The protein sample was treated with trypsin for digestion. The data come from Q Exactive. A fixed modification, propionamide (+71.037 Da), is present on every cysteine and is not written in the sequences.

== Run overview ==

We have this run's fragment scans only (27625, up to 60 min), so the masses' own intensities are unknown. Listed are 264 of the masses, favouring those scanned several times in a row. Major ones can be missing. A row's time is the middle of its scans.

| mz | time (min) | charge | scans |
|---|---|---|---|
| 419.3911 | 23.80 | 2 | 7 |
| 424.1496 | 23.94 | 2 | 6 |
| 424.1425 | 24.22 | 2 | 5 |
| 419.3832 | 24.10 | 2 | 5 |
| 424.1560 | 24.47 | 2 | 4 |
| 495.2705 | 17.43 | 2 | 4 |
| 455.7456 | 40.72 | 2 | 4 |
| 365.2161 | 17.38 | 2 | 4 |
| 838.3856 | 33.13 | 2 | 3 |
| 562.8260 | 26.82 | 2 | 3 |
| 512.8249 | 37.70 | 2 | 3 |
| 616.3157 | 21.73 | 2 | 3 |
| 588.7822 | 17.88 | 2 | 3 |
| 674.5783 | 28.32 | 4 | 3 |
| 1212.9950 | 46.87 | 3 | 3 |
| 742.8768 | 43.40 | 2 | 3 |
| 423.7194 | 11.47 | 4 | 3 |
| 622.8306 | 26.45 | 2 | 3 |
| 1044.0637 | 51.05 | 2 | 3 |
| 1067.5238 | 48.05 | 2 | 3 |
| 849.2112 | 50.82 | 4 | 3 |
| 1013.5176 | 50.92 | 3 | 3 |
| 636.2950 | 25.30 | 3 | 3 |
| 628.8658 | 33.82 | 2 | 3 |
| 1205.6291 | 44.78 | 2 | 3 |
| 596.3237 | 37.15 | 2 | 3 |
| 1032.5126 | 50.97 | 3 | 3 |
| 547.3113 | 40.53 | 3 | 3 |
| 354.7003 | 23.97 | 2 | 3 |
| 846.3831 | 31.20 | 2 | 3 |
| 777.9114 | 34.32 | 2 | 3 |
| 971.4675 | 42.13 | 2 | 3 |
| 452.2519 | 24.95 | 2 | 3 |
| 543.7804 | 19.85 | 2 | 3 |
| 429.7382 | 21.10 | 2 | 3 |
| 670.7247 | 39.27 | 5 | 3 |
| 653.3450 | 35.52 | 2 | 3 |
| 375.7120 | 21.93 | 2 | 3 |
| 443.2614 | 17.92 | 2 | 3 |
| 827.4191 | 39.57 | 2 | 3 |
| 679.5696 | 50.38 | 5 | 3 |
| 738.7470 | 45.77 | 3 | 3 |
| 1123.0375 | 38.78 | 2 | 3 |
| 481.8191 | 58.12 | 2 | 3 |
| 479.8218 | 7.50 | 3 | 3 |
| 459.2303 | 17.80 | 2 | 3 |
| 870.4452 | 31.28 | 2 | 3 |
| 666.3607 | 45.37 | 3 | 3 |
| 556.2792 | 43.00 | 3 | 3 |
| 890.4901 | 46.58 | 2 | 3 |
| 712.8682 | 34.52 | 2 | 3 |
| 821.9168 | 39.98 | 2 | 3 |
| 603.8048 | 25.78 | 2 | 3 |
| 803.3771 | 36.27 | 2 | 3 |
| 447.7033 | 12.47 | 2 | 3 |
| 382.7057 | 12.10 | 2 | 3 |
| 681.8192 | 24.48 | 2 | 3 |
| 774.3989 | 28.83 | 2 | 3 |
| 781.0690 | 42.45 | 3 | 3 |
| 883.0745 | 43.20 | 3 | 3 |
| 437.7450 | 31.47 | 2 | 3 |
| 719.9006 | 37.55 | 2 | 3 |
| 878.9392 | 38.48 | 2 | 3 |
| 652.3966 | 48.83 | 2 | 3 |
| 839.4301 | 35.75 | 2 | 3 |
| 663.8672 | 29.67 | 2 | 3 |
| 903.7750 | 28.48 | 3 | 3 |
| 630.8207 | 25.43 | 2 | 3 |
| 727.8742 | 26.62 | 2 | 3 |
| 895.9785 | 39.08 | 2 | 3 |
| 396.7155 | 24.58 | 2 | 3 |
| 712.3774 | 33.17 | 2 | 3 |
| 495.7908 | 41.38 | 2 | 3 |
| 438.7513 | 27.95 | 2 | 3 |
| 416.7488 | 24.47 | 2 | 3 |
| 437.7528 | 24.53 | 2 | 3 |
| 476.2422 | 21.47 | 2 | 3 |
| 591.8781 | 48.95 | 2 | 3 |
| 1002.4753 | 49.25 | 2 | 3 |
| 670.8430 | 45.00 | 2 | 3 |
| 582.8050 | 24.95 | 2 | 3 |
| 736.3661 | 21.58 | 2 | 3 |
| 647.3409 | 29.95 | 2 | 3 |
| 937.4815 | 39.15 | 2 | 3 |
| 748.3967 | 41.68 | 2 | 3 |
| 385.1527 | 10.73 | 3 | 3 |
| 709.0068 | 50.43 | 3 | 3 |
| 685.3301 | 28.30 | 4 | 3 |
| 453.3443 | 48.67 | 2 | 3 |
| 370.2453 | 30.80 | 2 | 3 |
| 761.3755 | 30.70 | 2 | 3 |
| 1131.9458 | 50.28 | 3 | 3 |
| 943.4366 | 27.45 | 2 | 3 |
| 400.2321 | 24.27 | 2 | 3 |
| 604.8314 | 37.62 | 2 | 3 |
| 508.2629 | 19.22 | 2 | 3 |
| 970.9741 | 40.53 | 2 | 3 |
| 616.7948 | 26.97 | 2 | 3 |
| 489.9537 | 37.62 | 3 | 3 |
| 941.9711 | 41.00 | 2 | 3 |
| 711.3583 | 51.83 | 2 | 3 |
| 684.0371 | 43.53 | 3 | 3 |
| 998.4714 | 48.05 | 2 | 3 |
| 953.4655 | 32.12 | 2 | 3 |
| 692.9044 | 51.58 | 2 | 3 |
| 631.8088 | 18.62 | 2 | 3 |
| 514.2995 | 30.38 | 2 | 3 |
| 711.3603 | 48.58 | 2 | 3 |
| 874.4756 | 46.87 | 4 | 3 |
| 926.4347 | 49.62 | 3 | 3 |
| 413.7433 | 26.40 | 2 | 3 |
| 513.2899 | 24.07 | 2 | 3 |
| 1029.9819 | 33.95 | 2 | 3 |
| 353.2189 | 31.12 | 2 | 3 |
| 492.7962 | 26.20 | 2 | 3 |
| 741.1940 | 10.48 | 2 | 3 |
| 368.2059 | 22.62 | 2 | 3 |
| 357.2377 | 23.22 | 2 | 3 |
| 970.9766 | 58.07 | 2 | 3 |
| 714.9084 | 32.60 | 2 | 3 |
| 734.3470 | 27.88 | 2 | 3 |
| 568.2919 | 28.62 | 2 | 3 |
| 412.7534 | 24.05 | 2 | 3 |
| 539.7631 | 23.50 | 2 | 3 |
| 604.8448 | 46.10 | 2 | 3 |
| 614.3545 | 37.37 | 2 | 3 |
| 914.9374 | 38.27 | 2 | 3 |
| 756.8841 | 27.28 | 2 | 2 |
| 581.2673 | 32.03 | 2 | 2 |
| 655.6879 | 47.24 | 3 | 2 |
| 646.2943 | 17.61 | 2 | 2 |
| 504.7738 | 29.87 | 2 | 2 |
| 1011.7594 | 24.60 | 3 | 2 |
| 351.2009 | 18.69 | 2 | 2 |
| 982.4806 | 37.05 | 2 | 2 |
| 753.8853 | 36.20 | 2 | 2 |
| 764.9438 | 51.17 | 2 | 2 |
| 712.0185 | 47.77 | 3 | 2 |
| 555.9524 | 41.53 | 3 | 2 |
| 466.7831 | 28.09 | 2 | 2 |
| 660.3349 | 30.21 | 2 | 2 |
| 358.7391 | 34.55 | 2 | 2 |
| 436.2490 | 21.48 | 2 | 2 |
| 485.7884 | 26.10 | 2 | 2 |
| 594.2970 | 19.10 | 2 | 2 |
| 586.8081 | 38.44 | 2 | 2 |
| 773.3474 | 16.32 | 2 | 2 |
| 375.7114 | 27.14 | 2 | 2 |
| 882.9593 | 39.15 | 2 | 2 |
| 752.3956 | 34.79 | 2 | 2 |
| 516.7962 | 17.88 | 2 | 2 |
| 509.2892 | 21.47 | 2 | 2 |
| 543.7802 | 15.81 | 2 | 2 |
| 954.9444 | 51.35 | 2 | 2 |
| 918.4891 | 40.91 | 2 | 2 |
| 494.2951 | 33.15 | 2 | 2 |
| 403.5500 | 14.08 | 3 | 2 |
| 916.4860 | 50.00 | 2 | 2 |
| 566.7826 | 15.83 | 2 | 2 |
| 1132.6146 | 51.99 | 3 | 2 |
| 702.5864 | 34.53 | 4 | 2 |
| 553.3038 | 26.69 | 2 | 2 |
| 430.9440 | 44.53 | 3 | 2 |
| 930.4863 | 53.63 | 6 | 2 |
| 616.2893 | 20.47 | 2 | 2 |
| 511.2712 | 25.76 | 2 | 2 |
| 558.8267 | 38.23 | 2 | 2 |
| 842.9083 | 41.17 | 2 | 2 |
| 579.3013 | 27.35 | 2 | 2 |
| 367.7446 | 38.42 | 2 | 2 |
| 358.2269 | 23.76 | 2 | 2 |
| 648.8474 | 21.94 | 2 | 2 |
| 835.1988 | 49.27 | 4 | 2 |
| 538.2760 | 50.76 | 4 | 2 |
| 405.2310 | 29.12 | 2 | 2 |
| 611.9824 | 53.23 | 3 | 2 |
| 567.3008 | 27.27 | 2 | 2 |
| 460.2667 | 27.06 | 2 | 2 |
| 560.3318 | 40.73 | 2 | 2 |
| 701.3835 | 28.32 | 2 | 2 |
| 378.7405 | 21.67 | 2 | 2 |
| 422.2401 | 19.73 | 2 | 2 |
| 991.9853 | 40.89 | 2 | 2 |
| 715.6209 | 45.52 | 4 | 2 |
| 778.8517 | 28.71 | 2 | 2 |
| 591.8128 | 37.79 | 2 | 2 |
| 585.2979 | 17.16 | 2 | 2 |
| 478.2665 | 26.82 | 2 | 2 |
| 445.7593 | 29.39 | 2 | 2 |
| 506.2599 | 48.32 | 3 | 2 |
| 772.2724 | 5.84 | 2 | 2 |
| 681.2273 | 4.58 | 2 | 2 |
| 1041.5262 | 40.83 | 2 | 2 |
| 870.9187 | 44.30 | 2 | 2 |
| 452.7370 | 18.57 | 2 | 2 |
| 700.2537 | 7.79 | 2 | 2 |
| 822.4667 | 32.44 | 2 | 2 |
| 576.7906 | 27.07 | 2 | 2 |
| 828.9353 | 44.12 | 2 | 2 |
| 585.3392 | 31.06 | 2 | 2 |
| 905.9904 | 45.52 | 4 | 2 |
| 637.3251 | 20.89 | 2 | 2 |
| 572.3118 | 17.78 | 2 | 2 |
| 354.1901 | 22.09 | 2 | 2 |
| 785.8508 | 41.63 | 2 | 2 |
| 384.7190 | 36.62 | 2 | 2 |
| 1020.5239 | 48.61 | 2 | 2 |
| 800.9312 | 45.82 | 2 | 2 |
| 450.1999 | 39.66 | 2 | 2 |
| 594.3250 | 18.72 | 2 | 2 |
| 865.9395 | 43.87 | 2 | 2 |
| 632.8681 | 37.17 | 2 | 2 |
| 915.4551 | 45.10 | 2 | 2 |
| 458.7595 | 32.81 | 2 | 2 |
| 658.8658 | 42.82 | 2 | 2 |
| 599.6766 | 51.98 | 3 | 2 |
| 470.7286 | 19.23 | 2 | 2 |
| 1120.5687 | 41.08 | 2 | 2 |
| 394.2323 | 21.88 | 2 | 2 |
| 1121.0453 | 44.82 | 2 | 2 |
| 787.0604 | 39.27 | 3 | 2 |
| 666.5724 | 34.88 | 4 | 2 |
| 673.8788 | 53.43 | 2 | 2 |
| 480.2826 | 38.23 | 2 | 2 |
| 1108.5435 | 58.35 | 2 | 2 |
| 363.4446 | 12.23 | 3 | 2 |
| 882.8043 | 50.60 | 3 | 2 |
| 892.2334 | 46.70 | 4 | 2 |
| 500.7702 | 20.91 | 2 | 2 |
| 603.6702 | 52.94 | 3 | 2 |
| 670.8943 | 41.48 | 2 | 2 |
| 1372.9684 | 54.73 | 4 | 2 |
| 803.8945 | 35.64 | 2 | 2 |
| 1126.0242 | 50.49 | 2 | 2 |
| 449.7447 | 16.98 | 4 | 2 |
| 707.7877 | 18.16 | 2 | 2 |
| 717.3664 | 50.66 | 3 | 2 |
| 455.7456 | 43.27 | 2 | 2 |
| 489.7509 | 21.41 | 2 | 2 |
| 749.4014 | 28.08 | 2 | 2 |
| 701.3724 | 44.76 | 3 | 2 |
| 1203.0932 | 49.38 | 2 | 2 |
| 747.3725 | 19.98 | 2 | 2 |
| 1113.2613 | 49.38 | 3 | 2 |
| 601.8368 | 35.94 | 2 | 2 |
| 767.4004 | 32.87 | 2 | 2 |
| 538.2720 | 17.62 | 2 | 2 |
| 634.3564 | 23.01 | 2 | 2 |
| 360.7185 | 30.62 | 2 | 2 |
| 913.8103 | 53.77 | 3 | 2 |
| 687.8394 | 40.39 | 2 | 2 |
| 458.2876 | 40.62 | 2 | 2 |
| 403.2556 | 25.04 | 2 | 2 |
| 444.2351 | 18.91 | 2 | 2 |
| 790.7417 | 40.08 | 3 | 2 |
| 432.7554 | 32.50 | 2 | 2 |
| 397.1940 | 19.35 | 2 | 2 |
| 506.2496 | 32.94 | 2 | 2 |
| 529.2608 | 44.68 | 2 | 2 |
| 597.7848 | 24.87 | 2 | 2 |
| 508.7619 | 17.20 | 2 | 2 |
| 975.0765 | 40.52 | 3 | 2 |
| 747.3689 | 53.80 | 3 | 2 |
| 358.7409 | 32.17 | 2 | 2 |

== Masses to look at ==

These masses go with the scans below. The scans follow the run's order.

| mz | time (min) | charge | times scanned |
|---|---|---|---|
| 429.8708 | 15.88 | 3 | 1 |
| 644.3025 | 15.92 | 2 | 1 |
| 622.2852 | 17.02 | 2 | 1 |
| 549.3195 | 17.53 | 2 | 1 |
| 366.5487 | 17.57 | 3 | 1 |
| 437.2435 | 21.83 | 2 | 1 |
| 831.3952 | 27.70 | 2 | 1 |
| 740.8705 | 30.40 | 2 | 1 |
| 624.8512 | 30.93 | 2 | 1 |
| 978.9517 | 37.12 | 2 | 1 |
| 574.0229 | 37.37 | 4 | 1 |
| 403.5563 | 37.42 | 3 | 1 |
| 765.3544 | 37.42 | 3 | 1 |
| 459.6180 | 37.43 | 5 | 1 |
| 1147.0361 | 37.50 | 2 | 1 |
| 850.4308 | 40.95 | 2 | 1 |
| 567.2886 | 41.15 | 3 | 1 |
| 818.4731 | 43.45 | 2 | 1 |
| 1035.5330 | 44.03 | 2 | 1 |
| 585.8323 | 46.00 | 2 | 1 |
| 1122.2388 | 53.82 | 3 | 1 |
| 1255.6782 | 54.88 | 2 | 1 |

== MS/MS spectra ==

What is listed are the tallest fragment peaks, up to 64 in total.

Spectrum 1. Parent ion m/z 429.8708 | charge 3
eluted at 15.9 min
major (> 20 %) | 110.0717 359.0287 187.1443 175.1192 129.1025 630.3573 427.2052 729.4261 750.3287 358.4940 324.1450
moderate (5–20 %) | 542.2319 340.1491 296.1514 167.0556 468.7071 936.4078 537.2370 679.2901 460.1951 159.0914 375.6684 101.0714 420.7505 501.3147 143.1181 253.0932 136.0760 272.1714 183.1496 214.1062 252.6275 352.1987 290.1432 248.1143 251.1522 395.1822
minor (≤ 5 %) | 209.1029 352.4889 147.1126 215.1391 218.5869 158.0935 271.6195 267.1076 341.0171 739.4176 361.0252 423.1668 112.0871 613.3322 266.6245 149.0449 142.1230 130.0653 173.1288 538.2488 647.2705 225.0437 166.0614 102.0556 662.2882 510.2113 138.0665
Possible sequences:
1. TLHWAHDHDR | confident
Peak identities: 110.0717: imm. H, 112.0871: imm. R-NH3, 158.0935: y1-NH3, 159.0914: imm. W, 175.1192: y1, 187.1443: a2, 209.1029: internal AH, 214.1062: y3^2+, 215.1391: b2, 251.1522: internal LH, 253.0932: internal HD, 271.6195: y4^2+, 290.1432: y2, 296.1514: internal HW-CO, 324.1450: internal HW, 340.1491: y5^2+, 352.1987: b3, 358.4940: y8^3+, 375.6684: y6^2+, 395.1822: internal HWA, 427.2052: y3, 460.1951: y7-NH3^2+, 468.7071: y7^2+, 510.2113: internal WAHD, 537.2370: y8^2+, 542.2319: y4, 679.2901: y5, 750.3287: y6, 936.4078: y7

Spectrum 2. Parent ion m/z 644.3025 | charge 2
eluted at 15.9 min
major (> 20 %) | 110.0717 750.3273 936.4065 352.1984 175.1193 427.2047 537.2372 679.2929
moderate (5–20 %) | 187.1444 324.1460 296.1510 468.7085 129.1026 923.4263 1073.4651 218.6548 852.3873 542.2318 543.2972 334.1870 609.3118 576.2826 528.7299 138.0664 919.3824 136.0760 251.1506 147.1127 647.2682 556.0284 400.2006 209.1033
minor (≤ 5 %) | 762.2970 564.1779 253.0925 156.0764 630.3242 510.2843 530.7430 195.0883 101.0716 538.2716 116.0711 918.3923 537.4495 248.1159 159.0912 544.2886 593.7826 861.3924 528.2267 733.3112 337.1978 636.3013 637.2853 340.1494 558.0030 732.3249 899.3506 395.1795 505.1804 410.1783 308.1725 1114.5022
Same neutral mass as scan 1, at another charge and at about the same time. The peaks in common include that scan's y3, y4, y5, y5^2+, y6, y7, y7^2+ and y8^2+.
Possible sequences:
1. TLHWAHDHDR | confident
Peak identities: 110.0717: imm. H, 159.0912: imm. W, 175.1193: y1, 187.1444: a2, 209.1033: internal AH, 251.1506: internal LH, 253.0925: internal HD, 296.1510: internal HW-CO, 324.1460: internal HW, 334.1870: b3-H2O, 340.1494: y5^2+, 352.1984: b3, 395.1795: internal HWA, 410.1783: y3-NH3, 427.2047: y3, 468.7085: y7^2+, 505.1804: internal HDHD, 510.2843: a4, 528.2267: y8-H2O^2+, 537.2372: y8^2+, 538.2716: b4, 542.2318: y4, 593.7826: y9^2+, 609.3118: b5, 679.2929: y5, 750.3273: y6, 861.3924: b7, 918.3923: y7-H2O, 919.3824: y7-NH3, 936.4065: y7, 1073.4651: y8

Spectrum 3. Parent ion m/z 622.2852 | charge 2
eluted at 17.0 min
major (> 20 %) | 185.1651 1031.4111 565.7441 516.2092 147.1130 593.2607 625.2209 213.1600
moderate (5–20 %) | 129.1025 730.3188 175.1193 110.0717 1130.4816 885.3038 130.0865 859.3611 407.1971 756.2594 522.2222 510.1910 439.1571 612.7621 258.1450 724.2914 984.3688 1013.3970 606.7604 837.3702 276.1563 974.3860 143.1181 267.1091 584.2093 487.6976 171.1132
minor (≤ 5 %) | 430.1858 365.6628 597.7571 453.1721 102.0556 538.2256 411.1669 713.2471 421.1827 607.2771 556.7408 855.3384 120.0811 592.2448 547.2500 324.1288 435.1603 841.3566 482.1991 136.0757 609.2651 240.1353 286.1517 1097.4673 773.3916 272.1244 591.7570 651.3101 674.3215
Possible sequences:
1. IVGDEHADMEK | confident
Peak identities: 102.0556: imm. E, 110.0717: imm. H, 129.1025: y1-H2O, 130.0865: y1-NH3, 147.1130: y1, 185.1651: a2, 213.1600: b2, 258.1450: y2-H2O, 267.1091: internal EH, 272.1244: internal VGD, 276.1563: y2, 324.1288: internal HAD, 365.6628: y6^2+, 407.1971: y3, 421.1827: y7-H2O^2+, 430.1858: y7^2+, 439.1571: internal GDEH, 453.1721: internal DEHA, 487.6976: y8^2+, 516.2092: y9^2+, 522.2222: y4, 556.7408: y10-H2O^2+, 565.7441: y10^2+, 593.2607: y5, 651.3101: b6, 730.3188: y6, 837.3702: b8, 841.3566: y7-H2O, 859.3611: y7, 974.3860: y8, 1013.3970: y9-H2O, 1031.4111: y9, 1097.4673: b10, 1130.4816: y10

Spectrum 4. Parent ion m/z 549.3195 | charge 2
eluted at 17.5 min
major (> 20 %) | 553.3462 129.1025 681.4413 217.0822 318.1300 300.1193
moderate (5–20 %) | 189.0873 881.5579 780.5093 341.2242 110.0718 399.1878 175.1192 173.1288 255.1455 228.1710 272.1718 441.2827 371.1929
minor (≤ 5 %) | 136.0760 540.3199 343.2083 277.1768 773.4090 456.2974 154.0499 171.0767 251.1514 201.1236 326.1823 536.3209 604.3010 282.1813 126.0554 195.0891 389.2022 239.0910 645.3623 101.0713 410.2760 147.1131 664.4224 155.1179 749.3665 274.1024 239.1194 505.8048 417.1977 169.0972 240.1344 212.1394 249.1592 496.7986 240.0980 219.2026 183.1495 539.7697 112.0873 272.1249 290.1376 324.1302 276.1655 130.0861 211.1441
Possible sequences:
1. SETVKPLAPR | confident
Peak identities: 112.0873: imm. R-NH3, 169.0972: internal AP, 173.1288: internal TV-CO, 175.1192: y1, 183.1495: internal PL-CO, 189.0873: a2, 201.1236: internal TV, 211.1441: internal PL, 217.0822: b2, 228.1710: internal VK, 255.1455: y2-NH3, 272.1718: y2, 277.1768: y5^2+, 282.1813: internal PLA, 290.1376: a3, 300.1193: b3-H2O, 318.1300: b3, 326.1823: y3-NH3, 341.2242: y6^2+, 343.2083: y3, 389.2022: a4, 399.1878: b4-H2O, 410.2760: internal KPLA, 417.1977: b4, 441.2827: y8^2+, 456.2974: y4, 496.7986: y9-H2O^2+, 505.8048: y9^2+, 536.3209: y5-NH3, 540.3199: precursor-H2O^2+, 553.3462: y5, 681.4413: y6, 780.5093: y7, 881.5579: y8

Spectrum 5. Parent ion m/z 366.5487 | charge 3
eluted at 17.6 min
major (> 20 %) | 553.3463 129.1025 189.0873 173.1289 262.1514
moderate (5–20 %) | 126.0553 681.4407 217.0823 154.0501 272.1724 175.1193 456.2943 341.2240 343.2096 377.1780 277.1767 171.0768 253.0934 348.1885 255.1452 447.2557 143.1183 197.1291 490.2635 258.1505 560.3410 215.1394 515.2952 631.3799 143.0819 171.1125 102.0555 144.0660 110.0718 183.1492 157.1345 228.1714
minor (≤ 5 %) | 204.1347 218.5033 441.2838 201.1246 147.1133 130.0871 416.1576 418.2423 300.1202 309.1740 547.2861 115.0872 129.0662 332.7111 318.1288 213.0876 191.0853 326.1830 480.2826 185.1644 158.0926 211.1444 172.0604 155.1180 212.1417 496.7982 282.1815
The same neutral mass as scan 4, in a different charge state and at about the same time. Shared peaks include that scan's y2, y3, y4, y5, y5^2+, y6, y6^2+ and y8^2+.
Possible sequences:
1. SETVKPLAPR | confident
Peak identities: 102.0555: imm. E, 158.0926: y1-NH3, 173.1289: internal TV-CO, 175.1193: y1, 183.1492: internal PL-CO, 189.0873: a2, 201.1246: internal TV, 211.1444: internal PL, 217.0823: b2, 228.1714: internal VK, 255.1452: y2-NH3, 272.1724: y2, 277.1767: y5^2+, 282.1815: internal PLA, 300.1202: b3-H2O, 318.1288: b3, 326.1830: y3-NH3, 332.7111: y6-NH3^2+, 341.2240: y6^2+, 343.2096: y3, 441.2838: y8^2+, 456.2943: y4, 496.7982: y9-H2O^2+, 553.3463: y5, 681.4407: y6

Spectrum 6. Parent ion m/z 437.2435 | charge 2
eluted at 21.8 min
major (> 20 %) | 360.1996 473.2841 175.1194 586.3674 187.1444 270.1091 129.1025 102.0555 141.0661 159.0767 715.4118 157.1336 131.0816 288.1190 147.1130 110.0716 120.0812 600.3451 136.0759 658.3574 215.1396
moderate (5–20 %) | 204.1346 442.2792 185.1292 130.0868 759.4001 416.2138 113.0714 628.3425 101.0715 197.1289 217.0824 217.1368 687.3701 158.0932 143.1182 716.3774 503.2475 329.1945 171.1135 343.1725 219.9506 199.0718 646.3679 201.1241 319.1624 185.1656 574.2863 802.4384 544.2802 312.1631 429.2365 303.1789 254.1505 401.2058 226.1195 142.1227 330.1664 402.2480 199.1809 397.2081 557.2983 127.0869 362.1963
Possible sequences:
1. TGELGQLR | likely
Peak identities: 101.0715: imm. Q, 102.0555: imm. E, 131.0816: a2, 141.0661: b2-H2O, 158.0932: y1-NH3, 159.0767: b2, 175.1194: y1, 270.1091: b3-H2O, 288.1190: b3, 401.2058: b4, 473.2841: y4, 586.3674: y5, 715.4118: y6
Probable second peptide in the scan: ALLASPDGK (2+), giving 147.1130: y1, 185.1292: b2, 204.1346: y2, 319.1624: y3, 416.2138: y4, 503.2475: y5, 574.2863: y6, 687.3701: y7

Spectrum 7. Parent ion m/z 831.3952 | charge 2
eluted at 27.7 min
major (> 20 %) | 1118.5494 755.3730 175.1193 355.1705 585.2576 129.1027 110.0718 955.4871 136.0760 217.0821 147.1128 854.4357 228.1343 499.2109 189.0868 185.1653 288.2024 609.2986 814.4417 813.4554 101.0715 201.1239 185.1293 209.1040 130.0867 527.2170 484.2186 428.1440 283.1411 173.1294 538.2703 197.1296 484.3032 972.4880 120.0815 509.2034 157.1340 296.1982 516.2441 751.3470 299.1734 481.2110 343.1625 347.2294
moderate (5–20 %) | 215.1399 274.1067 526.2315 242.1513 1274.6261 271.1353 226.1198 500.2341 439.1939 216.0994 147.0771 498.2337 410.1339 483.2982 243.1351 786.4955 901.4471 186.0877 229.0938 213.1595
Possible sequences:
1. SEGNGVYTVGITEHAQ | confident
Peak identities: 101.0715: imm. Q, 110.0718: imm. H, 136.0760: imm. Y, 147.0771: y1, 189.0868: a2, 217.0821: b2, 229.0938: internal GNG, 274.1067: b3, 355.1705: y3, 428.1440: b5-NH3, 439.1939: internal TEHA, 484.2186: y4, 526.2315: b6-H2O, 527.2170: b6-NH3, 585.2576: y5, 755.3730: y7, 854.4357: y8, 955.4871: y9, 1118.5494: y10, 1274.6261: y12

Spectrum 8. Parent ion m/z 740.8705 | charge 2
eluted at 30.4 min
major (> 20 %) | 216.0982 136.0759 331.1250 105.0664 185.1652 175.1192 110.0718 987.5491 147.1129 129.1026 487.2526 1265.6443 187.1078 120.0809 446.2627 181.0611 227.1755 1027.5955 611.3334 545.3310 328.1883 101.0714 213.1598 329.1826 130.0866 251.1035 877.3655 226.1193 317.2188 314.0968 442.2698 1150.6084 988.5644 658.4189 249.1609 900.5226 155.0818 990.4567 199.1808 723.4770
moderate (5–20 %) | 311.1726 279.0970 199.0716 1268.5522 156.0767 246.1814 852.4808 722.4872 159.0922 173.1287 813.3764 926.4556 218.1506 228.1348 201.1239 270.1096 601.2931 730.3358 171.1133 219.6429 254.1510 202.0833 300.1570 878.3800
Possible sequences:
1. SQDYSNQIVEAVK | confident
Peak identities: 101.0714: imm. Q, 129.1026: y1-H2O, 130.0866: y1-NH3, 136.0759: imm. Y, 147.1129: y1, 199.0716: b2-NH3, 216.0982: b2, 246.1814: y2, 300.1570: internal VEA, 314.0968: b3-NH3, 317.2188: y3, 331.1250: b3, 446.2627: y4, 545.3310: y5, 658.4189: y6, 900.5226: y8, 987.5491: y9, 1150.6084: y10, 1265.6443: y11

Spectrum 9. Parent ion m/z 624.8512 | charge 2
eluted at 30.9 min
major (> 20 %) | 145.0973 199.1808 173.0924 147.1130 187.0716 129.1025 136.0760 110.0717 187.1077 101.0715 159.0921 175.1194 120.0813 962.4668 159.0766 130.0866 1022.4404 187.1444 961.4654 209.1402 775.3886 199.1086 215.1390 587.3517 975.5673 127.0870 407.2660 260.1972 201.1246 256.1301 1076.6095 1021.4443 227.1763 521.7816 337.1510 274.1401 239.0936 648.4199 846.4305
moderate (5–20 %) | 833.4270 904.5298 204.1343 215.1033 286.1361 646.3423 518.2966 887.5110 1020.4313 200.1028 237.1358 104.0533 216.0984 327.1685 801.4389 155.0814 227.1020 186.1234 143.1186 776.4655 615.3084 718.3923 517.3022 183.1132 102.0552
Possible sequences:
1. TATAQQLQFIK | confident
Peak identities: 101.0715: imm. Q, 120.0813: imm. F, 129.1025: y1-H2O, 130.0866: y1-NH3, 145.0973: a2, 147.1130: y1, 155.0814: b2-H2O, 173.0924: b2, 256.1301: b3-H2O, 260.1972: y2, 274.1401: b3, 327.1685: b4-H2O, 407.2660: y3, 518.2966: y4-NH3, 776.4655: y6, 904.5298: y7, 975.5673: y8, 1076.6095: y9

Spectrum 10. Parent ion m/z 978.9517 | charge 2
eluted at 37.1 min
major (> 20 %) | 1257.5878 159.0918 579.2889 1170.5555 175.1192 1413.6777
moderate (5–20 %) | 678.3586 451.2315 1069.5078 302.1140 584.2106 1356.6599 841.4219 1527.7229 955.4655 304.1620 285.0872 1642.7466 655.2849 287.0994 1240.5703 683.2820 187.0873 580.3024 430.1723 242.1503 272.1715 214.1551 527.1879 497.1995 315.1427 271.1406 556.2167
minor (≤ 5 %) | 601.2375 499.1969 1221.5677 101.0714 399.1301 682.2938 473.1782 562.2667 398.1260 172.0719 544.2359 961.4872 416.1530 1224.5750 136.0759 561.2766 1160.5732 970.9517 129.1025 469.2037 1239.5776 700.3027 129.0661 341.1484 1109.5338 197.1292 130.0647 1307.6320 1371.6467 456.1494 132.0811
Possible sequences:
1. GAWDNGVSTNNYVQFER | confident
Peak identities: 101.0714: a2, 129.0661: b2, 136.0759: imm. Y, 159.0918: imm. W, 172.0719: internal NG, 175.1192: y1, 271.1406: internal NGV, 287.0994: internal DNG, 302.1140: internal WD, 304.1620: y2, 315.1427: b3, 430.1723: b4, 451.2315: y3, 473.1782: internal WDNG, 527.1879: b5-NH3, 561.2766: y4-H2O, 562.2667: y4-NH3, 579.2889: y4, 584.2106: b6-NH3, 601.2375: b6, 678.3586: y5, 682.2938: b7-H2O, 683.2820: b7-NH3, 700.3027: b7, 841.4219: y6, 955.4655: y7, 1069.5078: y8, 1170.5555: y9, 1239.5776: y10-H2O, 1240.5703: y10-NH3, 1257.5878: y10, 1356.6599: y11, 1413.6777: y12, 1527.7229: y13, 1642.7466: y14

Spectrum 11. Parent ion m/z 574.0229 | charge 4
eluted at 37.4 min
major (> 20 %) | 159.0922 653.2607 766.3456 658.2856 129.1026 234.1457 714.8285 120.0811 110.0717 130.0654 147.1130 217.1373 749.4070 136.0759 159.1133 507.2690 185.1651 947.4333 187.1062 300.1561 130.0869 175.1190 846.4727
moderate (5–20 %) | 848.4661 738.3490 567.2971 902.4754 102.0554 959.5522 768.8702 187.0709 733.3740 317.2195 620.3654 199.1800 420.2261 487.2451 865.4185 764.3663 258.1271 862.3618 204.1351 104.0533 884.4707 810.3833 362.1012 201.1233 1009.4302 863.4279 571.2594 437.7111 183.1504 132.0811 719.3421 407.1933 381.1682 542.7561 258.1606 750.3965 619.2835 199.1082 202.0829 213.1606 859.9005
Possible sequences:
1. KYDMDLVLCGHHQDFWSK | confident
Peak identities: 104.0533: imm. M, 110.0717: imm. H, 120.0811: imm. F, 129.1026: y1-H2O, 130.0869: y1-NH3, 136.0759: imm. Y, 147.1130: y1, 159.0922: imm. W, 185.1651: internal LV-CO, 213.1606: internal LV, 234.1457: y2, 362.1012: internal DMD, 407.1933: b3, 420.2261: y3, 542.7561: y8^2+, 567.2971: y4, 571.2594: y9^2+, 653.2607: b5, 658.2856: y10^2+, 714.8285: y11^2+, 738.3490: a6, 764.3663: y12^2+, 766.3456: b6, 810.3833: y6, 865.4185: b7, 947.4333: y7

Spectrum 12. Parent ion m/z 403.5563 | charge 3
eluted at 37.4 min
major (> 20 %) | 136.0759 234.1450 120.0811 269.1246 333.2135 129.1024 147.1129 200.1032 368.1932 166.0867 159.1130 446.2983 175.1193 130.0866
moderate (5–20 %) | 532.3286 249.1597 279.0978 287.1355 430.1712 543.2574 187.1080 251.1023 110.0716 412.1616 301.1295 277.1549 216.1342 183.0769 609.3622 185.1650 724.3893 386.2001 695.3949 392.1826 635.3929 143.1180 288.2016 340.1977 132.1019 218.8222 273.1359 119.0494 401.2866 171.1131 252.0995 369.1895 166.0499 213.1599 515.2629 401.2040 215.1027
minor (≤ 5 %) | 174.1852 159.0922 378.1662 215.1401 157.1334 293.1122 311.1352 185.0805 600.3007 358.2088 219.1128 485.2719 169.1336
Possible sequences:
1. AQSVVDYLVSK | confident
Peak identities: 129.1024: y1-H2O, 130.0866: y1-NH3, 136.0759: imm. Y, 147.1129: y1, 159.1130: internal SV-CO, 183.0769: b2-NH3, 185.1650: internal LV-CO, 187.1080: internal SV, 200.1032: b2, 213.1599: internal LV, 215.1027: internal VD, 215.1401: y4-NH3^2+, 216.1342: y2-H2O, 234.1450: y2, 249.1597: internal YL-CO, 251.1023: internal DY-CO, 269.1246: b3-H2O, 277.1549: internal YL, 279.0978: internal DY, 287.1355: b3, 333.2135: y3, 358.2088: a4, 368.1932: b4-H2O, 378.1662: internal VDY, 386.2001: b4, 392.1826: internal DYL, 401.2040: internal SVVD, 446.2983: y4, 485.2719: b5, 600.3007: b6, 609.3622: y5, 724.3893: y6

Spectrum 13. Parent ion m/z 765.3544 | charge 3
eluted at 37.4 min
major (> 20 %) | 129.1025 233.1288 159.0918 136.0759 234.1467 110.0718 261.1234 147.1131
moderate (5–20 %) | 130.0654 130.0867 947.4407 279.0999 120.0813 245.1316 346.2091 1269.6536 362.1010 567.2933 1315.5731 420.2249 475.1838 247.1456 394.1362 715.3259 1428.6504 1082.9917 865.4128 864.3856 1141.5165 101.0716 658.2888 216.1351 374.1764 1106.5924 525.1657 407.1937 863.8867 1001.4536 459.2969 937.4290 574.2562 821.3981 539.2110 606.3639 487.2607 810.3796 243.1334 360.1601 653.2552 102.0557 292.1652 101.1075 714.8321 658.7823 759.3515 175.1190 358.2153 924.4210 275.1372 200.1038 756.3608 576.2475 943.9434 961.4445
Possible sequences:
1. KYDMDLVLCGHHQDFWSK as its M+1 isotope | confident
Peak identities: 101.0716: imm. Q, 101.1075: a1, 110.0718: imm. H, 120.0813: imm. F, 129.1025: y1-H2O, 130.0867: y1-NH3, 136.0759: imm. Y, 147.1131: y1, 159.0918: imm. W, 216.1351: y2-H2O, 234.1467: y2, 275.1372: b2-NH3, 279.0999: internal YD, 292.1652: b2, 360.1601: internal MDL, 362.1010: internal DMD, 407.1937: b3, 420.2249: y3, 475.1838: internal DMDL, 525.1657: internal YDMD, 567.2933: y4, 653.2552: b5, 658.2888: y10^2+, 714.8321: y11^2+, 759.3515: precursor-NH3^3+, 810.3796: y6, 863.8867: b14^2+, 864.3856: b14^2+ isotope, 865.4128: b7, 937.4290: b15^2+, 943.9434: y15^2+, 947.4407: y7, 1001.4536: y16^2+, 1082.9917: y17^2+, 1141.5165: y9, 1315.5731: y10, 1428.6504: y11

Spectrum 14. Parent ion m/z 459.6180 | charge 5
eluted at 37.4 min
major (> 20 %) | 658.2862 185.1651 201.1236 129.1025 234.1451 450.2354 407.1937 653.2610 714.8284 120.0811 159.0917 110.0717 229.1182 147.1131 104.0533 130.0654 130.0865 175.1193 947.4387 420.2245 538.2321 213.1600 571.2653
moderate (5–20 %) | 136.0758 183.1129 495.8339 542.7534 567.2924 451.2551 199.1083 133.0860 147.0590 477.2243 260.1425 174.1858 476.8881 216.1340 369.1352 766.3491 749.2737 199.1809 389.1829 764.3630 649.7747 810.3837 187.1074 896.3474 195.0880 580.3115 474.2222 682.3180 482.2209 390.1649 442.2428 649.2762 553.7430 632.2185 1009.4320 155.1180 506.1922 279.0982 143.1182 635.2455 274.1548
Possible sequences:
1. KYDMDLVLCGHHQDFWSK as its M+1 isotope | confident
Peak identities: 104.0533: imm. M, 110.0717: imm. H, 120.0811: imm. F, 129.1025: y1-H2O, 130.0865: y1-NH3, 136.0758: imm. Y, 147.1131: y1, 159.0917: imm. W, 185.1651: internal LV-CO, 195.0880: internal GH, 201.1236: internal DL-CO, 213.1600: internal LV, 216.1340: y2-H2O, 229.1182: internal DL, 234.1451: y2, 274.1548: b2-H2O, 279.0982: internal YD, 369.1352: internal CGH, 389.1829: b3-H2O, 390.1649: b3-NH3, 407.1937: b3, 420.2245: y3, 474.2222: y7^2+, 476.8881: y11^3+, 477.2243: y11^3+ isotope, 482.2209: internal LCGH, 506.1922: internal CGHH, 538.2321: b4, 542.7534: y8^2+, 567.2924: y4, 571.2653: y9^2+, 635.2455: b5-H2O, 649.2762: y10-H2O^2+, 649.7747: y10-NH3^2+, 653.2610: b5, 658.2862: y10^2+, 682.3180: y5, 714.8284: y11^2+, 764.3630: y12^2+, 766.3491: b6, 810.3837: y6, 947.4387: y7

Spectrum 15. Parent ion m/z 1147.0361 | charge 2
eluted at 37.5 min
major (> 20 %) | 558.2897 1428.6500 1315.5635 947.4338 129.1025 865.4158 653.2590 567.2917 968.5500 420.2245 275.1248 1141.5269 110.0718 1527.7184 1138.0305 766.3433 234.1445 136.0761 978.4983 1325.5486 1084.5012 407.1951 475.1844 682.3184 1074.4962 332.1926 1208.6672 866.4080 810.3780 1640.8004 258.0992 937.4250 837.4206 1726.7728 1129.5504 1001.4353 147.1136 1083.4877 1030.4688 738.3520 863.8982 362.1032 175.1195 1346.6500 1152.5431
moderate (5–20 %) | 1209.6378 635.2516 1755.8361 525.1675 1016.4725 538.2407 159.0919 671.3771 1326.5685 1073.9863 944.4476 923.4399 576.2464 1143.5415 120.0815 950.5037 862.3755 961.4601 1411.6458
The same neutral mass as scan 11, in a different charge state and at about the same time. Recurring here: scan 11's b6, b7, y1, y2, y3, y4, y6 and y7.
Possible sequences:
1. KYDMDLVLCGHHQDFWSK | confident
Peak identities: 110.0718: imm. H, 120.0815: imm. F, 129.1025: y1-H2O, 136.0761: imm. Y, 147.1136: y1, 159.0919: imm. W, 234.1445: y2, 275.1248: internal HH, 362.1032: internal DMD, 407.1951: b3, 420.2245: y3, 475.1844: internal DMDL, 525.1675: internal YDMD, 538.2407: b4, 567.2917: y4, 635.2516: b5-H2O, 653.2590: b5, 682.3184: y5, 738.3520: a6, 766.3433: b6, 810.3780: y6, 837.4206: a7, 863.8982: b14^2+, 865.4158: b7, 937.4250: b15^2+, 947.4338: y7, 950.5037: a8, 961.4601: b8-NH3, 978.4983: b8, 1001.4353: y16^2+, 1030.4688: b16^2+, 1073.9863: b17^2+, 1074.4962: b17^2+ isotope, 1084.5012: y8, 1138.0305: precursor-H2O^2+, 1141.5269: y9, 1152.5431: b9, 1315.5635: y10, 1346.6500: b11, 1411.6458: y11-NH3, 1428.6500: y11, 1527.7184: y12, 1640.8004: y13, 1726.7728: b14, 1755.8361: y14

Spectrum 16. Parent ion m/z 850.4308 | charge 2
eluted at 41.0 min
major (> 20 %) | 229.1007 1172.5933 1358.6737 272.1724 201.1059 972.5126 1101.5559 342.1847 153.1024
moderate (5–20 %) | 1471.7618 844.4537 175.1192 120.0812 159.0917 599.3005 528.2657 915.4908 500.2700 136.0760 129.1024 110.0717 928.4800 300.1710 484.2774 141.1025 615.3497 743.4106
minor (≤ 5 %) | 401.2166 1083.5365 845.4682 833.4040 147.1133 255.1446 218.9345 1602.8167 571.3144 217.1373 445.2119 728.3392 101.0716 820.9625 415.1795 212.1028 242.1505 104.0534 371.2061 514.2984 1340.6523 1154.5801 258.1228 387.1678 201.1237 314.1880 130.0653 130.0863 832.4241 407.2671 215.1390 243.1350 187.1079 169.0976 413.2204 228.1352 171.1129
Possible sequences:
1. PMIWAEGATQTLEPR | confident
Peak identities: 101.0716: imm. Q, 104.0534: imm. M, 159.0917: imm. W, 175.1192: y1, 201.1059: a2, 215.1390: internal TL, 229.1007: b2, 243.1350: internal LE, 255.1446: y2-NH3, 258.1228: internal WA, 272.1724: y2, 300.1710: internal IW, 314.1880: a3, 342.1847: b3, 371.2061: internal IWA, 387.1678: internal WAE, 401.2166: y3, 500.2700: a4, 514.2984: y4, 528.2657: b4, 599.3005: b5, 615.3497: y5, 728.3392: b6, 743.4106: y6, 844.4537: y7, 915.4908: y8, 972.5126: y9, 1083.5365: y10-H2O, 1101.5559: y10, 1154.5801: y11-H2O, 1172.5933: y11, 1340.6523: y12-H2O, 1358.6737: y12, 1471.7618: y13

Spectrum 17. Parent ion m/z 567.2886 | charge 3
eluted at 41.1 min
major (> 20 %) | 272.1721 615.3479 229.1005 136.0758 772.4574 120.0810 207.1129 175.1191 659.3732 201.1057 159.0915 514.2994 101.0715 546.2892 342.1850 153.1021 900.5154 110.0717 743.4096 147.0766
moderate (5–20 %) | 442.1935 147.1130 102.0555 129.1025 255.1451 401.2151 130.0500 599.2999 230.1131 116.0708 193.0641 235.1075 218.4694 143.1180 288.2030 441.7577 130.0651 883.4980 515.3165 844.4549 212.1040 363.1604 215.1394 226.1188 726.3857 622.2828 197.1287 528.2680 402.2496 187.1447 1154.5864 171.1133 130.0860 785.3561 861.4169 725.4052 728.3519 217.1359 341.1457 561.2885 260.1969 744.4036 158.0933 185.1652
Same neutral mass as scan 16, in a different charge state and at about the same time. The peaks in common include that scan's b6, y1, y2, y3, y4, y5, y6 and y7.
Possible sequences:
1. PMIWAEGATQTLEPR | confident
Peak identities: 101.0715: imm. Q, 102.0555: imm. E, 158.0933: y1-NH3, 159.0915: imm. W, 175.1191: y1, 187.1447: internal TL-CO, 197.1287: internal TL-H2O, 201.1057: a2, 212.1040: internal TQ-H2O, 215.1394: internal TL, 229.1005: b2, 230.1131: internal TQ, 255.1451: y2-NH3, 272.1721: y2, 342.1850: b3, 401.2151: y3, 514.2994: y4, 528.2680: b4, 561.2885: precursor-H2O^3+, 599.2999: b5, 615.3479: y5, 726.3857: y6-NH3, 728.3519: b6, 743.4096: y6, 844.4549: y7, 1154.5864: y11-H2O

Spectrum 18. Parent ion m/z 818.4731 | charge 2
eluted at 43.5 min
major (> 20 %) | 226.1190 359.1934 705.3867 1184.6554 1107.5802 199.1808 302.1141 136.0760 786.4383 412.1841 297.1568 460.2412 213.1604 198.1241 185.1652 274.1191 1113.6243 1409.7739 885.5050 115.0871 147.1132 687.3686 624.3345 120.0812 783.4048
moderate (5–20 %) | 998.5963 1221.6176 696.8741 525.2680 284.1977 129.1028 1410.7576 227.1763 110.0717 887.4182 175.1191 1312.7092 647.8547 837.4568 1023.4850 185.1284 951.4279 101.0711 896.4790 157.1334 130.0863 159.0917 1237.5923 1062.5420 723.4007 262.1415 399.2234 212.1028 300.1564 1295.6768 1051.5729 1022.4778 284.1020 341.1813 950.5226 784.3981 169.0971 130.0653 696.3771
Possible sequences:
1. LIPQADLVVNLTPDK | confident
Peak identities: 101.0711: imm. Q, 129.1028: y1-H2O, 130.0863: y1-NH3, 147.1132: y1, 185.1652: internal LV-CO, 198.1241: internal PQ-CO, 199.1808: a2, 213.1604: internal LV, 226.1190: internal PQ, 227.1763: b2, 262.1415: y2, 297.1568: internal PQA, 300.1564: internal ADL, 341.1813: y3-H2O, 359.1934: y3, 399.2234: internal ADLV, 412.1841: internal PQAD, 460.2412: y4, 525.2680: internal PQADL, 624.3345: internal PQADLV, 647.8547: y12-H2O^2+, 687.3686: y6, 696.3771: y13-H2O^2+, 696.8741: y13-NH3^2+, 705.3867: y13^2+, 786.4383: y7, 885.5050: y8, 998.5963: y9, 1113.6243: y10, 1184.6554: y11, 1295.6768: y12-NH3, 1312.7092: y12, 1409.7739: y13

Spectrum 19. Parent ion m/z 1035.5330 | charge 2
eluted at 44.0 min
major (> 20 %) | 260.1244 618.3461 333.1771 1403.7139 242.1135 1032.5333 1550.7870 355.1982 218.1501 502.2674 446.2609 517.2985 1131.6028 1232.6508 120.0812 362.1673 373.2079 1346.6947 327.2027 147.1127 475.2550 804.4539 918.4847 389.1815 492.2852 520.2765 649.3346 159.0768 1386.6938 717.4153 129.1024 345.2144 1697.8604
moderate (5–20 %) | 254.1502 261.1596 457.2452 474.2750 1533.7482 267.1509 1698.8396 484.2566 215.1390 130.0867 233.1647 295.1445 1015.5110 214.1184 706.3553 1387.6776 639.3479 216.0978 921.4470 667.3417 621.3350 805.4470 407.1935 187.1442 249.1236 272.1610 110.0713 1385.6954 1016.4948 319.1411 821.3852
Possible sequences:
1. TGTLFFGNTVNNSVTAIDAK | confident
Peak identities: 120.0812: imm. F, 129.1024: y1-H2O, 130.0867: y1-NH3, 147.1127: y1, 159.0768: b2, 187.1442: internal TL-CO, 214.1184: internal VN, 215.1390: internal TL, 216.0978: internal NT, 218.1501: y2, 233.1647: internal LF-CO, 242.1135: b3-H2O, 254.1502: internal GTL-H2O, 260.1244: b3, 261.1596: internal LF, 267.1509: internal FF-CO, 272.1610: internal GTL, 295.1445: internal FF, 319.1411: internal FGN, 333.1771: y3, 345.2144: a4, 355.1982: b4-H2O, 373.2079: b4, 446.2609: y4, 492.2852: a5, 502.2674: b5-H2O, 517.2985: y5, 520.2765: b5, 618.3461: y6, 639.3479: a6, 649.3346: b6-H2O, 667.3417: b6, 706.3553: b7-H2O, 717.4153: y7, 804.4539: y8, 821.3852: b8-NH3, 918.4847: y9, 921.4470: b9-H2O, 1015.5110: y10-NH3, 1032.5333: y10, 1131.6028: y11, 1232.6508: y12, 1346.6947: y13, 1385.6954: y14-H2O, 1386.6938: y14-NH3, 1403.7139: y14, 1533.7482: y15-NH3, 1550.7870: y15, 1697.8604: y16

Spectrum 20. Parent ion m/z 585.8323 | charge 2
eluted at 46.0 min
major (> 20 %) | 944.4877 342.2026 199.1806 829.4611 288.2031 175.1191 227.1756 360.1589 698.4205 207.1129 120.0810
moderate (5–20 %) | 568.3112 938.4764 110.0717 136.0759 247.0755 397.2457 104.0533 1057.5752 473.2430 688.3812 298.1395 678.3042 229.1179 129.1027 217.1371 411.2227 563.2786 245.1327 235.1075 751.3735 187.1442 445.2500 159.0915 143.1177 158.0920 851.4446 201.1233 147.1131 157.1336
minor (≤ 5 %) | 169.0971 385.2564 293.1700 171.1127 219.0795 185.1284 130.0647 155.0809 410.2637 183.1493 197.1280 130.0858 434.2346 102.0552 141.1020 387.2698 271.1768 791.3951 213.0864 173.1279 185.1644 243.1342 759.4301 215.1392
Possible sequences:
1. LLDMIPAELR | confident
Peak identities: 102.0552: imm. E, 104.0533: imm. M, 141.1020: internal PA-CO, 158.0920: y1-NH3, 169.0971: internal PA, 175.1191: y1, 199.1806: a2, 201.1233: internal LD-CO, 215.1392: internal EL-CO, 217.1371: internal MI-CO, 219.0795: internal DM-CO, 227.1756: b2, 229.1179: internal LD, 243.1342: internal EL, 245.1327: internal MI, 247.0755: internal DM, 271.1768: y2-NH3, 288.2031: y2, 293.1700: y5^2+, 298.1395: internal PAE, 342.2026: b3, 360.1589: internal LDM, 411.2227: internal IPAE, 445.2500: a4, 473.2430: b4, 568.3112: b5-H2O, 698.4205: y6, 829.4611: y7, 944.4877: y8, 1057.5752: y9

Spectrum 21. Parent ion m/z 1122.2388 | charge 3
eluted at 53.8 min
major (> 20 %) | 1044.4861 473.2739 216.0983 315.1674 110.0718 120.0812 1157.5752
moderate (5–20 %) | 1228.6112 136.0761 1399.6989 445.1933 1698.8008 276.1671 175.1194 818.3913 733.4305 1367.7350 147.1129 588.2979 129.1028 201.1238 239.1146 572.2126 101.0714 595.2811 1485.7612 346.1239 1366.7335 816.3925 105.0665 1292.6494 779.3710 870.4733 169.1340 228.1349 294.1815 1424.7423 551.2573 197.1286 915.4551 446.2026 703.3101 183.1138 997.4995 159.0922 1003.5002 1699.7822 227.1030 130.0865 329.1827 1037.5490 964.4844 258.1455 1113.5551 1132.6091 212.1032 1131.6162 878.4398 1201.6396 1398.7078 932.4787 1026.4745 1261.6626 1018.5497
Possible sequences:
1. SQVMADALVAQLAHSENLSGLALPETEDPTQK as its M+1 isotope | probable
Peak identities: 101.0714: imm. Q, 110.0718: imm. H, 129.1028: y1-H2O, 130.0865: y1-NH3, 147.1129: y1, 183.1138: internal LS-H2O, 201.1238: internal LS, 216.0983: b2, 227.1030: internal PE, 228.1349: y4-H2O^2+, 258.1455: y2-NH3, 315.1674: b3, 329.1827: internal SGLA, 346.1239: internal TED, 446.2026: b4, 473.2739: y4, 588.2979: y5, 703.3101: b7, 816.3925: b8, 818.3913: y7, 915.4551: b9, 1003.5002: b20-NH3^2+, 1026.4745: y9-H2O, 1044.4861: y9, 1157.5752: y10, 1228.6112: y11, 1398.7078: y13, 1485.7612: y14

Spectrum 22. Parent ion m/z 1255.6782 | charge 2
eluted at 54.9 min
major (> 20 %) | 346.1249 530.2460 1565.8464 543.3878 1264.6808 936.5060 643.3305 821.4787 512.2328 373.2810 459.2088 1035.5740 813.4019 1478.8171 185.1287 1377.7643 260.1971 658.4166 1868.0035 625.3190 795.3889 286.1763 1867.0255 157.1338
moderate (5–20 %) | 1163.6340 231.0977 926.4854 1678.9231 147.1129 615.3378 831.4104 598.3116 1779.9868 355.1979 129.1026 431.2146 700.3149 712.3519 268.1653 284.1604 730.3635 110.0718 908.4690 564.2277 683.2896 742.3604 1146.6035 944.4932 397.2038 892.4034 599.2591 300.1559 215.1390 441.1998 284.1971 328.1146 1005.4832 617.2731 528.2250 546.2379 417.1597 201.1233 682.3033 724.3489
Possible sequences: unknown

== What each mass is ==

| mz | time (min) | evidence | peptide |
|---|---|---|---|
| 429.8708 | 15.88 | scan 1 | TLHWAHDHDR |
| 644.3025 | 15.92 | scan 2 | TLHWAHDHDR |
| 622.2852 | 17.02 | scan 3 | IVGDEHADMEK |
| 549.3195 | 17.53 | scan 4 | SETVKPLAPR |
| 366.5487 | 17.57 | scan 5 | SETVKPLAPR |
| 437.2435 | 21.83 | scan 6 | TGELGQLR (uncertain) |
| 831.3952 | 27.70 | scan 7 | SEGNGVYTVGITEHAQ |
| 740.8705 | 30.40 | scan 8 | SQDYSNQIVEAVK |
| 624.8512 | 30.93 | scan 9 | TATAQQLQFIK |
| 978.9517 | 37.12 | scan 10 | GAWDNGVSTNNYVQFER |
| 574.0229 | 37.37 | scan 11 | KYDMDLVLCGHHQDFWSK |
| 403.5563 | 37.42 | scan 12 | AQSVVDYLVSK |
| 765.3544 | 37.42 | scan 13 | KYDMDLVLCGHHQDFWSK as its M+1 isotope |
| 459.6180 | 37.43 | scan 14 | KYDMDLVLCGHHQDFWSK as its M+1 isotope |
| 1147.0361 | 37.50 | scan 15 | KYDMDLVLCGHHQDFWSK |
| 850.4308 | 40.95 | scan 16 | PMIWAEGATQTLEPR |
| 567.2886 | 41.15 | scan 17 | PMIWAEGATQTLEPR |
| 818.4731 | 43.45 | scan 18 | LIPQADLVVNLTPDK |
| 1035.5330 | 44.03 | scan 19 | TGTLFFGNTVNNSVTAIDAK |
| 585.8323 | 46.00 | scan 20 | LLDMIPAELR |
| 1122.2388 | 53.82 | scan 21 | SQVMADALVAQLAHSENLSGLALPETEDPTQK as its M+1 isotope |
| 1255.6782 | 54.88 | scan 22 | no label |